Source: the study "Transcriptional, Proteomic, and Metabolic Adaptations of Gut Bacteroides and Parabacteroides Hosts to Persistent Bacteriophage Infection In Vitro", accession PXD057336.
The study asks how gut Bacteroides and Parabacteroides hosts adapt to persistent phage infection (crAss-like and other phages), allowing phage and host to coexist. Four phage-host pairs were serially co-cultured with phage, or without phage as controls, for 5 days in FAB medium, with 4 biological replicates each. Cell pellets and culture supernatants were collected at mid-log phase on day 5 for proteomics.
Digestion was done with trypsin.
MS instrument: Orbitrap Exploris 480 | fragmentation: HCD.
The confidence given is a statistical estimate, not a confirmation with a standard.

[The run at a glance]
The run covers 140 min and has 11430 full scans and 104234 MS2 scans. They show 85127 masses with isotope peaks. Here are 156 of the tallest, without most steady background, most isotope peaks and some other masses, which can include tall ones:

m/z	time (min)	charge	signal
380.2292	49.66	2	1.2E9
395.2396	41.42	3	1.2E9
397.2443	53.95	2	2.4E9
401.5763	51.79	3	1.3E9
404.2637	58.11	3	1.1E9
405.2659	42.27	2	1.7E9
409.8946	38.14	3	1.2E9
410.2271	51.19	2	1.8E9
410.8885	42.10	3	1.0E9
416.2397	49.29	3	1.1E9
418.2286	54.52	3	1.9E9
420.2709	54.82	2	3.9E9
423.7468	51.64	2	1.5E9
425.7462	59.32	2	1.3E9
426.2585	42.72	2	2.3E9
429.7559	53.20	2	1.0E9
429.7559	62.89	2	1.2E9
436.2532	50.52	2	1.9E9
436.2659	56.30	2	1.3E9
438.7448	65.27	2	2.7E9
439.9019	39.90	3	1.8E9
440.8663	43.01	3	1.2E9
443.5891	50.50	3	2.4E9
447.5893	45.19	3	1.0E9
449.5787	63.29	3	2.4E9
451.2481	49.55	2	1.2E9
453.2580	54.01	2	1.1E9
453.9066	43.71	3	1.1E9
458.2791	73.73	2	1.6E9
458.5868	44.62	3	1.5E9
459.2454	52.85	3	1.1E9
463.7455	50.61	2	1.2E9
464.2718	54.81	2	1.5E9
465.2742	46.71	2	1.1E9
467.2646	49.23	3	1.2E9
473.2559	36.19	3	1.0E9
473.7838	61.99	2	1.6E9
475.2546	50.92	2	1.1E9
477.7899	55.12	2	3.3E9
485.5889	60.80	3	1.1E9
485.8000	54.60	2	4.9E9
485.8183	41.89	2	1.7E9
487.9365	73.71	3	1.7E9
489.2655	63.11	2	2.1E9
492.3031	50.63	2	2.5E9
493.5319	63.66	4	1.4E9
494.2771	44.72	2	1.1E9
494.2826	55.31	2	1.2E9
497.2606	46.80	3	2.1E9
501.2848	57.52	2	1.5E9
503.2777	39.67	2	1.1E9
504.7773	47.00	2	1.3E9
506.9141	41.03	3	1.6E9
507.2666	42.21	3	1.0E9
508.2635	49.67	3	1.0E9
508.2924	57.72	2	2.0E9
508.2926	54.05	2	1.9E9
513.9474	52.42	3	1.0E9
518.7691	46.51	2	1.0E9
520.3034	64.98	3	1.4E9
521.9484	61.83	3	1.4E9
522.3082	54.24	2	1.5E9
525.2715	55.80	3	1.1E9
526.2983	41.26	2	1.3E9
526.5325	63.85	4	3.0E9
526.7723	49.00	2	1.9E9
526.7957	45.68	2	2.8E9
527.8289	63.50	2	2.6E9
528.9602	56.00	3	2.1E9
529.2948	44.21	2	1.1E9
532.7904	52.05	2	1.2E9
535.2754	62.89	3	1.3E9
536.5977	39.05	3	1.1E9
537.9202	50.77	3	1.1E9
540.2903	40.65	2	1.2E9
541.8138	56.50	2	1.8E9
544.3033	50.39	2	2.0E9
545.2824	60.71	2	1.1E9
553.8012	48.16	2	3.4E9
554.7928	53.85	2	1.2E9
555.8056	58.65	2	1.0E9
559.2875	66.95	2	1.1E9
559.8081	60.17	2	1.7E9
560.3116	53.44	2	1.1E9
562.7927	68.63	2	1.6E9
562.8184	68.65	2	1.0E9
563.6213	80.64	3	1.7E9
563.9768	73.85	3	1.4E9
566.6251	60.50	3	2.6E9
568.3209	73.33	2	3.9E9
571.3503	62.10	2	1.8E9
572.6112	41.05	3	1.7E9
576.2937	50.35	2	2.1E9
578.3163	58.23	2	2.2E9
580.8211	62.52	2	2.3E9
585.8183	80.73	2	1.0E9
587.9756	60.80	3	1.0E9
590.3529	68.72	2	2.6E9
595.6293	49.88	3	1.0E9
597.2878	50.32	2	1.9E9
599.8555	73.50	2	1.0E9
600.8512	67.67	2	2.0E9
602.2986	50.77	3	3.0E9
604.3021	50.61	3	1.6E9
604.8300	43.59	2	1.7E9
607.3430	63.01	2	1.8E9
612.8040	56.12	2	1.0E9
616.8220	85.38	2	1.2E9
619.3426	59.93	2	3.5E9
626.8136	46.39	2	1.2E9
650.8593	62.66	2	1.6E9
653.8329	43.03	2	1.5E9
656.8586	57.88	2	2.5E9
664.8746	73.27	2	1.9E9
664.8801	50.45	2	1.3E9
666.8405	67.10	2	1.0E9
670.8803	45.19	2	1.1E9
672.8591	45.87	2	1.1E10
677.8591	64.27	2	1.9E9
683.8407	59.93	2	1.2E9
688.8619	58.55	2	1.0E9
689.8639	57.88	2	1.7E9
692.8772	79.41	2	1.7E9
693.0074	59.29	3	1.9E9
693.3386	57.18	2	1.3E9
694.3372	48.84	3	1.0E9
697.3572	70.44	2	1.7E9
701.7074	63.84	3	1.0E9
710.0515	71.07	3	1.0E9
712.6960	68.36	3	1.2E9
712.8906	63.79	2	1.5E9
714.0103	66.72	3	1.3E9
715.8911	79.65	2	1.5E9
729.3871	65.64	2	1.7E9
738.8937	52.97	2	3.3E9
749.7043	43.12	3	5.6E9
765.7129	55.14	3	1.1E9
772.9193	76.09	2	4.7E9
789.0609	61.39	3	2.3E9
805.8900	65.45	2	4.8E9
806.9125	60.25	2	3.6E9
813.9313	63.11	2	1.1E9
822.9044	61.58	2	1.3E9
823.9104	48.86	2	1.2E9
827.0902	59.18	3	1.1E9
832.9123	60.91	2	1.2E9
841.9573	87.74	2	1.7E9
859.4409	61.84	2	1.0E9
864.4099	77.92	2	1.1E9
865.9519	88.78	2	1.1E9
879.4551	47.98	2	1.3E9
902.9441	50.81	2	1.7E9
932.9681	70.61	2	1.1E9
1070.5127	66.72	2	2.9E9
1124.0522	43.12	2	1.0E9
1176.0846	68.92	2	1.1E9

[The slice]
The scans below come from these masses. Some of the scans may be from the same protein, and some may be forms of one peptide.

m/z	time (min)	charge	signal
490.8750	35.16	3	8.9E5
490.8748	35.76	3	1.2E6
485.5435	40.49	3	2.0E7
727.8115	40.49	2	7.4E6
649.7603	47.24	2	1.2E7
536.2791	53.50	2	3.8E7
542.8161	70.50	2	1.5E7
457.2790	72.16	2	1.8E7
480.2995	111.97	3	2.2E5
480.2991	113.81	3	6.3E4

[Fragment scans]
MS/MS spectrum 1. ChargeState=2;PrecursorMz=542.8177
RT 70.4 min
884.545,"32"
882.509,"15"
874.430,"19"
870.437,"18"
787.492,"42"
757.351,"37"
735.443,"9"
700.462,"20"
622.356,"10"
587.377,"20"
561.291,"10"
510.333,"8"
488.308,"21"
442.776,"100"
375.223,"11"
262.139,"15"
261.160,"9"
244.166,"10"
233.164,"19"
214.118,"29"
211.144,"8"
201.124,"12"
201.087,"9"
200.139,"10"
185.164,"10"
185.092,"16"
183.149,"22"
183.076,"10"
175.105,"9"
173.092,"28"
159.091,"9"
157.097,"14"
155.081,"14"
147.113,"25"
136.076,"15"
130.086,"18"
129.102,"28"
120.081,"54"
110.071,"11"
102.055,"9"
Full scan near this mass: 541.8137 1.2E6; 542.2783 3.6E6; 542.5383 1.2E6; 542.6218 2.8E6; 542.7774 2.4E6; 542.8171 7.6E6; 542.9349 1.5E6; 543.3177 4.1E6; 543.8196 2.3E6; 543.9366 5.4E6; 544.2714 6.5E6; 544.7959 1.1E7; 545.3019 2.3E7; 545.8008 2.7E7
Fragment matches: 102.06 (a1) | 129.10 (y1-H2O) | 130.09 (y1-NH3) | 147.11 (y1) | 157.10 (internal-PS-CO) | 173.09 (a2) | 183.08 (b2-H2O) | 185.09 (internal-PS) | 201.09 (b2) | 201.12 (internal-SL) | 262.14 (y2) | 375.22 (y3) | 442.78 (y8²⁺) | 488.31 (y4) | 587.38 (y5) | 700.46 (y6) | 787.49 (y7) | 884.55 (y8)
Putative peptide: EAPSLVLIDK
How sure: 99%
From: UDP-glucose 6-dehydrogenase (DWX27_05155, A0AAQ0RSR9, Bacteroides intestinalis)

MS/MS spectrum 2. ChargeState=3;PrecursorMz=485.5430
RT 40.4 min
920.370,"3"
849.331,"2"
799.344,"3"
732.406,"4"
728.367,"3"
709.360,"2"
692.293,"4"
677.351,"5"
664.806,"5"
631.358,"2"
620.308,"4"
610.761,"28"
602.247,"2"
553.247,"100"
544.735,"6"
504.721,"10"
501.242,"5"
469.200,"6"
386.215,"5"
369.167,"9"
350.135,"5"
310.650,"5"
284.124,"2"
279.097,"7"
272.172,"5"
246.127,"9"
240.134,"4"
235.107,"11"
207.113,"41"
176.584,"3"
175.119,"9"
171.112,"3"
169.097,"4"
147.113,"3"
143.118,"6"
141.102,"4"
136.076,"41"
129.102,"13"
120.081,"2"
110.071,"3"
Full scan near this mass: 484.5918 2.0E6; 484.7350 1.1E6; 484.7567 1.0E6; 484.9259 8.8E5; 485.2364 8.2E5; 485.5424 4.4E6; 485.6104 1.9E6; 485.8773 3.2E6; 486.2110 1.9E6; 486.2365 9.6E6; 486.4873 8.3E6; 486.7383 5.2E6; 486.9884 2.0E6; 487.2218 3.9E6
Fragment matches: 136.08 (Y immonium) | 141.10 (internal-PA-CO) | 169.10 (internal-PA) | 175.12 (y1) | 207.11 (a2) | 235.11 (b2) | 240.13 (internal-PAA) | 246.13 (y3²⁺) | 279.10 (internal-YD) | 284.12 (internal-DPA) | 310.65 (y4²⁺) | 350.14 (b3) | 369.17 (y9³⁺) | 469.20 (y7²⁺) | 504.72 (y8²⁺) | 544.74 (y9-NH3²⁺) | 553.25 (y9²⁺) | 602.25 (y10-NH3²⁺) | 610.76 (y10²⁺) | 692.29 (y11²⁺) | 849.33 (y6-NH3) | 920.37 (y7-NH3)
Putative peptide: AYDPAAMDEC(cam)RR
How sure: 99%
From: UDP-glucose 6-dehydrogenase (DWX27_05155, A0AAQ0RSR9, Bacteroides intestinalis)

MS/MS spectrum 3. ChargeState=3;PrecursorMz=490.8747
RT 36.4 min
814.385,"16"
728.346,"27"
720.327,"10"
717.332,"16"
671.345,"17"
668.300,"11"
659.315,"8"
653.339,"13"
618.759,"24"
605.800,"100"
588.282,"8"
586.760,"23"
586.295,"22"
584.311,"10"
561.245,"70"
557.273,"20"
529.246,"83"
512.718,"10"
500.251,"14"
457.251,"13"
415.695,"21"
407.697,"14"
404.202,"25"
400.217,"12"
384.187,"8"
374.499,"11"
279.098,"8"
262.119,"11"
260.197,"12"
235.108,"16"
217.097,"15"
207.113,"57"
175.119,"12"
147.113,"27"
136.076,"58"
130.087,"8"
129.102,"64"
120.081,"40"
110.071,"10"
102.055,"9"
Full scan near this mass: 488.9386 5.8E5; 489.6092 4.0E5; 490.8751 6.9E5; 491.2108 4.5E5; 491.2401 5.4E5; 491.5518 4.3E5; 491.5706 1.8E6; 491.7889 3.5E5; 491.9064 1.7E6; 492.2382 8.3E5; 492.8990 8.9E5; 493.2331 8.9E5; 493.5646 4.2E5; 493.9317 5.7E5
Compared with scan 2, the neutral mass is about 16.00 Da heavier. Recurring here: that scan's b2 and y1. Shifted by that mass, divided by the ion's charge: scan 2's y8²⁺ to 512.72, y9²⁺ to 561.25, y9³⁺ to 374.50, y10²⁺ to 618.76.
Fragment matches: 102.06 (E immonium) | 136.08 (Y immonium) | 175.12 (y1) | 207.11 (a2) | 217.10 (b2-H2O) | 235.11 (b2) | 374.50 (y9³⁺) | 512.72 (y8²⁺) | 529.25 (y9-CH4SO²⁺) | 561.25 (y9²⁺) | 586.76 (y10-CH4SO²⁺) | 618.76 (y10²⁺)
Putative peptide: AYDPAAM(ox)DEC(cam)RR
How sure: 90%
From: UDP-glucose 6-dehydrogenase (DWX27_05155, A0AAQ0RSR9, Bacteroides intestinalis)

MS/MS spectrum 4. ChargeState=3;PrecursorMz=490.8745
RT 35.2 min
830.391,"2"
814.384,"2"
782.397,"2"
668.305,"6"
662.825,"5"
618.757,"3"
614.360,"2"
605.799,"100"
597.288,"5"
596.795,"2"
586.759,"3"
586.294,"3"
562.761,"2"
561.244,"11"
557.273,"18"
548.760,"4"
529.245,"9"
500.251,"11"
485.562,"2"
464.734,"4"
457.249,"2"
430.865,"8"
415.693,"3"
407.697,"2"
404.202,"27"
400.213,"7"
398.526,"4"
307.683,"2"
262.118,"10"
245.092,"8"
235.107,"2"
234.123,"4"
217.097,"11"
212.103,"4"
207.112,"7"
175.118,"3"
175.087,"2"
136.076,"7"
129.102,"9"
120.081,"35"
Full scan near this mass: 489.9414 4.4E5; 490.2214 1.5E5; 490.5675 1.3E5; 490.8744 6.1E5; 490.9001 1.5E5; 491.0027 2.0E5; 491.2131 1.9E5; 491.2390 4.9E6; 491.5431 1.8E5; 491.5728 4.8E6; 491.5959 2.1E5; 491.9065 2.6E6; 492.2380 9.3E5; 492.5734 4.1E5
The same precursor as scan 3. Shared peaks include scan 3's b2, y1, y9²⁺ and y10²⁺.
Fragment matches: 136.08 (Y immonium) | 175.12 (y1) | 207.11 (a2) | 217.10 (b2-H2O) | 235.11 (b2) | 529.25 (y9-CH4SO²⁺) | 561.24 (y9²⁺) | 586.76 (y10-CH4SO²⁺) | 618.76 (y10²⁺)
Putative peptide: AYDPAAM(ox)DEC(cam)RR
How sure: 90%
From: UDP-glucose 6-dehydrogenase (DWX27_05155, A0AAQ0RSR9, Bacteroides intestinalis)

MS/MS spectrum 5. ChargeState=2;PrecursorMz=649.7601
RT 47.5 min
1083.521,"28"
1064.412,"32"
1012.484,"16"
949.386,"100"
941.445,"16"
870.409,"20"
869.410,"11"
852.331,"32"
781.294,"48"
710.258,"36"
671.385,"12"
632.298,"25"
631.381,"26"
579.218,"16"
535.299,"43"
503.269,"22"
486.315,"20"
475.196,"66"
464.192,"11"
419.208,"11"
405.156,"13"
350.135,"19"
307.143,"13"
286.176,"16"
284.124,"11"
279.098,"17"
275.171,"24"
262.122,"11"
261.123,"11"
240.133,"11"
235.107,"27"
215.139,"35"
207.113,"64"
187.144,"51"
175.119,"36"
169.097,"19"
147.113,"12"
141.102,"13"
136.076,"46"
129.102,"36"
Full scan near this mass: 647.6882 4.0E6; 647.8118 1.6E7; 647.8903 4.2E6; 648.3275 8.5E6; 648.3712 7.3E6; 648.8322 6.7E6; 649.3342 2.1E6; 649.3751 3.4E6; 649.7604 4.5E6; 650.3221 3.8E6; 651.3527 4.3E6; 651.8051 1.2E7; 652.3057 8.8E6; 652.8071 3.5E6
Against scan 2, this peptide measures about 156.10 Da lighter. Shared peaks include scan 2's b2, b3 and y1. Shifted by that mass, divided by the ion's charge: scan 2's y9²⁺ to 475.20 (y8²⁺ here).
Fragment matches: 136.08 (Y immonium) | 141.10 (internal-PA-CO) | 169.10 (internal-PA) | 175.12 (y1) | 207.11 (a2) | 235.11 (b2) | 240.13 (internal-PAA) | 279.10 (internal-YD) | 284.12 (internal-DPA) | 350.14 (b3) | 464.19 (y3) | 475.20 (y8²⁺) | 579.22 (y4) | 710.26 (y5) | 781.29 (y6) | 852.33 (y7) | 949.39 (y8) | 1064.41 (y9)
Putative peptide: AYDPAAMDEC(cam)R
How sure: 99%
From: UDP-glucose 6-dehydrogenase (DWX27_05155, A0AAQ0RSR9, Bacteroides intestinalis)

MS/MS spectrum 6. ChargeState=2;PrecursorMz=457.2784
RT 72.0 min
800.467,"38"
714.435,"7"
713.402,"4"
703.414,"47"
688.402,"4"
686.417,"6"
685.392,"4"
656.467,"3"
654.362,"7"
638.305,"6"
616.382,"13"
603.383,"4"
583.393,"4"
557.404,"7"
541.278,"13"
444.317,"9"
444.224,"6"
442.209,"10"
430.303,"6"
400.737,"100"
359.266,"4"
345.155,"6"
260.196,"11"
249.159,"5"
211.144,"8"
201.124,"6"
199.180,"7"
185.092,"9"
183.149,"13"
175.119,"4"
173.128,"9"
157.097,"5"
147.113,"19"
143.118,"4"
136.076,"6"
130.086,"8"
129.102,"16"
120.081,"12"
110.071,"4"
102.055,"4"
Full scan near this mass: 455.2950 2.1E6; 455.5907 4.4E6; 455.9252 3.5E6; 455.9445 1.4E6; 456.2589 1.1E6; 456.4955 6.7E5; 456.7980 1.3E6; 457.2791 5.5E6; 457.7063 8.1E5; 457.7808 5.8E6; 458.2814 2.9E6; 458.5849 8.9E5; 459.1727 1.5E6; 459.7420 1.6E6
Fragment matches: 129.10 (y1-H2O) | 130.09 (y1-NH3) | 147.11 (y1) | 157.10 (internal-PS-CO) | 183.15 (a2) | 185.09 (internal-PS) | 211.14 (b2) | 260.20 (y2) | 345.16 (internal-SWA) | 359.27 (y3) | 400.74 (y7²⁺) | 430.30 (y4) | 442.21 (internal-PSWA) | 444.22 (internal-SWAV) | 541.28 (internal-PSWAV) | 616.38 (y5) | 654.36 (b6) | 703.41 (y6) | 800.47 (y7)
Putative peptide: LPSWAVIK
How sure: 90%
Next best: IPSWAVLK [10%]
Leucine and isoleucine cannot be told apart here.
From: UDP-glucose 6-dehydrogenase (DWX27_05155, A0AAQ0RSR9, Bacteroides intestinalis)

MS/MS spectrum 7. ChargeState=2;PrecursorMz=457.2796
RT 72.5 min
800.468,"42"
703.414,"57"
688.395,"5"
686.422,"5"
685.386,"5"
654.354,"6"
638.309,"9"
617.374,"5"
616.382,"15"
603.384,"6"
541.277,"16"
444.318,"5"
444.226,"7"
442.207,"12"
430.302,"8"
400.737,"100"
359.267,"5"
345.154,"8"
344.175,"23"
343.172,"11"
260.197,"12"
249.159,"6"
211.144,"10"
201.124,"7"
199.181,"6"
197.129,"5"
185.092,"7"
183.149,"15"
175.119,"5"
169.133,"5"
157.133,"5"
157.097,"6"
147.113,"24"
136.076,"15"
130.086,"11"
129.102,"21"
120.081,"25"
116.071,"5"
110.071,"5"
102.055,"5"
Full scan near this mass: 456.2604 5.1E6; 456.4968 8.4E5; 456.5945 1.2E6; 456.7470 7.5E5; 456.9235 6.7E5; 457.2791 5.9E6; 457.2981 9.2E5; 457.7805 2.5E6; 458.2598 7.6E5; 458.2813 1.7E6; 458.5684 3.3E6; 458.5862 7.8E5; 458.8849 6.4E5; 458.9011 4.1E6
Same precursor as scan 6 and at about the same time. The peaks in common include scan 6's y1, y2, y3, y4, y5, y6, y7 and y7²⁺.
Fragment matches: 129.10 (y1-H2O) | 130.09 (y1-NH3) | 147.11 (y1) | 157.10 (internal-PS-CO) | 183.15 (a2) | 185.09 (internal-PS) | 211.14 (b2) | 260.20 (y2) | 345.15 (internal-SWA) | 359.27 (y3) | 400.74 (y7²⁺) | 430.30 (y4) | 442.21 (internal-PSWA) | 444.23 (internal-SWAV) | 541.28 (internal-PSWAV) | 616.38 (y5) | 703.41 (y6) | 800.47 (y7)
Putative peptide: LPSWAVIK
How sure: 90%
Next best: IPSWAVLK [10%]
Leucine and isoleucine cannot be told apart here.
From: UDP-glucose 6-dehydrogenase (DWX27_05155, A0AAQ0RSR9, Bacteroides intestinalis)

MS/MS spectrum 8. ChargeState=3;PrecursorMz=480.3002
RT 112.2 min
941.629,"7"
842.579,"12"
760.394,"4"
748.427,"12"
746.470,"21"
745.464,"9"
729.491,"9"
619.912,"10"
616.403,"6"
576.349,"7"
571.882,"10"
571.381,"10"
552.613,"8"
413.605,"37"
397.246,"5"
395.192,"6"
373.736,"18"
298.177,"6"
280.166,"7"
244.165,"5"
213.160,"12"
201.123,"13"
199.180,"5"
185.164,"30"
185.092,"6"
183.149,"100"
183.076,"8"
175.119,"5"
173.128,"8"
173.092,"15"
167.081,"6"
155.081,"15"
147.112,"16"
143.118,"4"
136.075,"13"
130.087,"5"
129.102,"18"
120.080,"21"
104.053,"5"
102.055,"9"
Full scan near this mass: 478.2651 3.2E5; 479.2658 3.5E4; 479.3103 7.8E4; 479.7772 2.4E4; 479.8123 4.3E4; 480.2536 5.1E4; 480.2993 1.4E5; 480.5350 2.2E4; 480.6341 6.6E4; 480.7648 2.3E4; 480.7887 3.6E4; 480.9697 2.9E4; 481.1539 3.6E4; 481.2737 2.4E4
Relative to scan 1, the neutral mass is about 354.26 Da heavier. Recurring here: that scan's y1. Moved by the same mass, divided by the ion's charge: that scan's y2 to 616.40 (y5 here), y3 to 729.49 (y6 here), y4 to 842.58 (y7 here), y5 to 941.63 (y8 here), y8²⁺ to 619.91 (y11²⁺ here).
Fragment matches: 102.06 (a1) | 129.10 (y1-H2O) | 130.09 (y1-NH3) | 147.11 (y1) | 173.09 (a2) | 183.08 (b2-H2O) | 280.17 (internal-PSL-H2O) | 298.18 (internal-PSL) | 397.25 (internal-PSLV) | 413.61 (y11³⁺) | 571.38 (y10²⁺) | 571.88 (y10²⁺ isotope) | 616.40 (y5) | 619.91 (y11²⁺) | 729.49 (y6) | 842.58 (y7) | 941.63 (y8)
Putative peptide: EAPSLVLIDKLLK
How sure: 99%
From: UDP-glucose 6-dehydrogenase (DWX27_05155, A0AAQ0RSR9, Bacteroides intestinalis)

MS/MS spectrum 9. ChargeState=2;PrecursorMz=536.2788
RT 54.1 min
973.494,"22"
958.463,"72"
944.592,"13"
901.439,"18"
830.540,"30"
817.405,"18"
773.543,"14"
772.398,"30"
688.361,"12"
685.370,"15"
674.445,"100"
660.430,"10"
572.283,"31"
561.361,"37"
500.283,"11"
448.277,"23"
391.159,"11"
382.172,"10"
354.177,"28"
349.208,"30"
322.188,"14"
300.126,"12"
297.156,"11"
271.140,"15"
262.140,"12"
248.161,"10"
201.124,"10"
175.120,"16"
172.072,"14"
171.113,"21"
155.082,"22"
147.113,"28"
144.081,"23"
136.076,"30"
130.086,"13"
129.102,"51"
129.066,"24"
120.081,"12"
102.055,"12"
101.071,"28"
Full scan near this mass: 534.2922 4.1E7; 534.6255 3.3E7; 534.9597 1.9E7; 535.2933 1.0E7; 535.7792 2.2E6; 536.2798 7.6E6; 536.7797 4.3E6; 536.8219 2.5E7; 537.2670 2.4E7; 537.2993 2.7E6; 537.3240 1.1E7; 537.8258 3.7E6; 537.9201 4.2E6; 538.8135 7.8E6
Fragment matches: 102.06 (E immonium) | 136.08 (Y immonium) | 171.11 (b2) | 175.12 (y1) | 572.28 (y4) | 685.37 (y5) | 772.40 (y6) | 901.44 (y7) | 958.46 (y8)
Putative peptide: IGESIYYAR
How sure: 99%
From: UDP-glucose 6-dehydrogenase (DWX27_05155, A0AAQ0RSR9, Bacteroides intestinalis)

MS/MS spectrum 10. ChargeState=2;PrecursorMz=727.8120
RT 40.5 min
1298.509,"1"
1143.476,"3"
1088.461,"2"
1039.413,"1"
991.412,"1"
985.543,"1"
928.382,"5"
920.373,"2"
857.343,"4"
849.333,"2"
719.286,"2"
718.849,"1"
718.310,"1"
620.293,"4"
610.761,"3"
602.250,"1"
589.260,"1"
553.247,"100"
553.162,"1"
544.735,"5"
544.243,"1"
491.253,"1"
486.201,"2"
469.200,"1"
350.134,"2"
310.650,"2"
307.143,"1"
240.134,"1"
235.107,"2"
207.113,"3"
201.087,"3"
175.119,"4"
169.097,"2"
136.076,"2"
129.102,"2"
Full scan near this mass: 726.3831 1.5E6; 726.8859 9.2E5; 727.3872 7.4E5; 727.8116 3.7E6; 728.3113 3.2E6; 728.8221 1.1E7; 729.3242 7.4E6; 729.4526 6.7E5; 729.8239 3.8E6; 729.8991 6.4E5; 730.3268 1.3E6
Same neutral mass as scan 2, in a different charge state and at about the same time. Recurring here: scan 2's b2, b3, y1, y7²⁺, y9²⁺ and y10²⁺.
Fragment matches: 136.08 (Y immonium) | 169.10 (internal-PA) | 175.12 (y1) | 207.11 (a2) | 235.11 (b2) | 240.13 (internal-PAA) | 350.13 (b3) | 469.20 (y7²⁺) | 486.20 (internal-PAAMD) | 491.25 (y3) | 544.24 (y9-H2O²⁺) | 544.74 (y9-NH3²⁺) | 553.25 (y9²⁺) | 589.26 (b6) | 602.25 (y10-NH3²⁺) | 610.76 (y10²⁺) | 620.29 (y4) | 849.33 (y6-NH3) | 920.37 (y7-NH3) | 991.41 (y8-NH3) | 1088.46 (y9-NH3)
Putative peptide: AYDPAAMDEC(cam)RR
How sure: 99%
From: UDP-glucose 6-dehydrogenase (DWX27_05155, A0AAQ0RSR9, Bacteroides intestinalis)

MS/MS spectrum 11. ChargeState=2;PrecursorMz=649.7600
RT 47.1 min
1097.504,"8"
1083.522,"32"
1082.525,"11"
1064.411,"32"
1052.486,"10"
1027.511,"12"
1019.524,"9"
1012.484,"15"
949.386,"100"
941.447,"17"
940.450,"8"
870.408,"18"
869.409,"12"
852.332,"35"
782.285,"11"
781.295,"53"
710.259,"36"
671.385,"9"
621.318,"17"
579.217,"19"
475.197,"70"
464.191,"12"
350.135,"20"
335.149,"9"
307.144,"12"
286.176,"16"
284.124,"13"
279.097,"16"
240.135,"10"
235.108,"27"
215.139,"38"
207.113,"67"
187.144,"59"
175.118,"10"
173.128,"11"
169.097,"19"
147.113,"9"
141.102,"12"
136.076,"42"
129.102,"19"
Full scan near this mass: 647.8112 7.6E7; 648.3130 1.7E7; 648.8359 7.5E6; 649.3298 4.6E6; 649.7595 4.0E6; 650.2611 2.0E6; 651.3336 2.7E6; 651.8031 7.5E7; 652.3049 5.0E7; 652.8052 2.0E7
The same precursor as scan 5 and at about the same time. Recurring here: that scan's y3, y4, y5, y6, y7, y8, y8²⁺ and y9.
Fragment matches: 136.08 (Y immonium) | 141.10 (internal-PA-CO) | 169.10 (internal-PA) | 175.12 (y1) | 207.11 (a2) | 235.11 (b2) | 240.14 (internal-PAA) | 279.10 (internal-YD) | 284.12 (internal-DPA) | 335.15 (y2) | 350.14 (b3) | 464.19 (y3) | 475.20 (y8²⁺) | 579.22 (y4) | 710.26 (y5) | 781.30 (y6) | 852.33 (y7) | 949.39 (y8) | 1064.41 (y9)
Putative peptide: AYDPAAMDEC(cam)R
How sure: 99%
From: UDP-glucose 6-dehydrogenase (DWX27_05155, A0AAQ0RSR9, Bacteroides intestinalis)

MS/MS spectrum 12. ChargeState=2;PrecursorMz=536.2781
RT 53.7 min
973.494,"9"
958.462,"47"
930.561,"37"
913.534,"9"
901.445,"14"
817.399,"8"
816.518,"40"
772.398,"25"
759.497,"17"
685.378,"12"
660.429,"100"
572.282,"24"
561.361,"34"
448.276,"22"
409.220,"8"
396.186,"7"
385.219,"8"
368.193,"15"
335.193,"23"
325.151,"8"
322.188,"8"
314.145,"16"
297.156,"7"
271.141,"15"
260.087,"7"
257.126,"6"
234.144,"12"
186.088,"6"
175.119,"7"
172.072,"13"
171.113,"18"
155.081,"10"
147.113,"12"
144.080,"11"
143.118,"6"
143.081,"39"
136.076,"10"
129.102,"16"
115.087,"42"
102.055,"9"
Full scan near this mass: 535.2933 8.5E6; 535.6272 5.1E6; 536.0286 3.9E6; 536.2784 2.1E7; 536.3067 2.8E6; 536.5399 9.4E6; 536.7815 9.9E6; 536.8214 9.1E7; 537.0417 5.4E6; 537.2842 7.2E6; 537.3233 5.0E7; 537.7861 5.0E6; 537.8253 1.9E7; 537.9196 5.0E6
The same precursor as scan 9 and at about the same time. Recurring here: scan 9's b2, y1, y4, y5, y6, y7 and y8.
Fragment matches: 102.06 (E immonium) | 136.08 (Y immonium) | 143.12 (a2) | 171.11 (b2) | 175.12 (y1) | 409.22 (y3) | 572.28 (y4) | 685.38 (y5) | 772.40 (y6) | 901.45 (y7) | 958.46 (y8)
Putative peptide: IGESIYYAR
How sure: 99%
From: UDP-glucose 6-dehydrogenase (DWX27_05155, A0AAQ0RSR9, Bacteroides intestinalis)

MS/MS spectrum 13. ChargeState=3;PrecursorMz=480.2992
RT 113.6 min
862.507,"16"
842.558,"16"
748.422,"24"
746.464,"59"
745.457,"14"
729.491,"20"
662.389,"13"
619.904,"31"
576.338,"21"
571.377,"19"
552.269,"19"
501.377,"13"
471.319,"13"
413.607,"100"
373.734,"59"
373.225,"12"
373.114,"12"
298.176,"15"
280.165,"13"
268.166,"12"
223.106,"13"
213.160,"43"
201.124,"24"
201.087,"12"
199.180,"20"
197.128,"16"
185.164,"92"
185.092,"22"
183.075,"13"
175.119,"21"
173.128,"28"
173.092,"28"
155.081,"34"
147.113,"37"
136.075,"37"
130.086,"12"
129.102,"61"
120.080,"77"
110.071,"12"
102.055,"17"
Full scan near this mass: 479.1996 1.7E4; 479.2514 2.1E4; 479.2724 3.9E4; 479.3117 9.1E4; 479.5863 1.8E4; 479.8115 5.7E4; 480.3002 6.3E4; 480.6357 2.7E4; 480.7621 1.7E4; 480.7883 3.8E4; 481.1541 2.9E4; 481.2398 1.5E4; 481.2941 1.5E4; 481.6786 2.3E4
The same precursor as scan 8. The peaks in common include that scan's y1, y6, y10²⁺, y11²⁺ and y11³⁺.
Fragment matches: 102.06 (a1) | 129.10 (y1-H2O) | 130.09 (y1-NH3) | 147.11 (y1) | 173.09 (a2) | 183.08 (b2-H2O) | 201.09 (b2) | 280.17 (internal-PSL-H2O) | 298.18 (internal-PSL) | 413.61 (y11³⁺) | 471.32 (y8²⁺) | 501.38 (y4) | 571.38 (y10²⁺) | 619.90 (y11²⁺) | 729.49 (y6) | 842.56 (y7)
Putative peptide: EAPSLVLIDKLLK
How sure: 99%
From: UDP-glucose 6-dehydrogenase (DWX27_05155, A0AAQ0RSR9, Bacteroides intestinalis)

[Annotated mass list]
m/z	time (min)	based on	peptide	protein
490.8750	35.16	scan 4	AYDPAAM(ox)DEC(cam)RR	UDP-glucose 6-dehydrogenase (A0AAQ0RSR9)
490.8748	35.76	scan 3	AYDPAAM(ox)DEC(cam)RR	UDP-glucose 6-dehydrogenase (A0AAQ0RSR9)
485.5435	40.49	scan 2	AYDPAAMDEC(cam)RR	UDP-glucose 6-dehydrogenase (A0AAQ0RSR9)
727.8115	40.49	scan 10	AYDPAAMDEC(cam)RR	UDP-glucose 6-dehydrogenase (A0AAQ0RSR9)
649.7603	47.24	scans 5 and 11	AYDPAAMDEC(cam)R	UDP-glucose 6-dehydrogenase (A0AAQ0RSR9)
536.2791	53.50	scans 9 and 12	IGESIYYAR	UDP-glucose 6-dehydrogenase (A0AAQ0RSR9)
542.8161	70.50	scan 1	EAPSLVLIDK	UDP-glucose 6-dehydrogenase (A0AAQ0RSR9)
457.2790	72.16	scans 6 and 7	LPSWAVIK	UDP-glucose 6-dehydrogenase (A0AAQ0RSR9)
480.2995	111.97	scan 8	EAPSLVLIDKLLK	UDP-glucose 6-dehydrogenase (A0AAQ0RSR9)
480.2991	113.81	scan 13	EAPSLVLIDKLLK	UDP-glucose 6-dehydrogenase (A0AAQ0RSR9)

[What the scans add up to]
- Scans 1, 2, 3, 4, 5, 6, 7, 8, 9, 10, 11, 12 and 13: 6 peptides of UDP-glucose 6-dehydrogenase (DWX27_05155, A0AAQ0RSR9, Bacteroides intestinalis). These scans cover residues 335-347, 354-365, 367-375 and 398-405 of its 437 residues.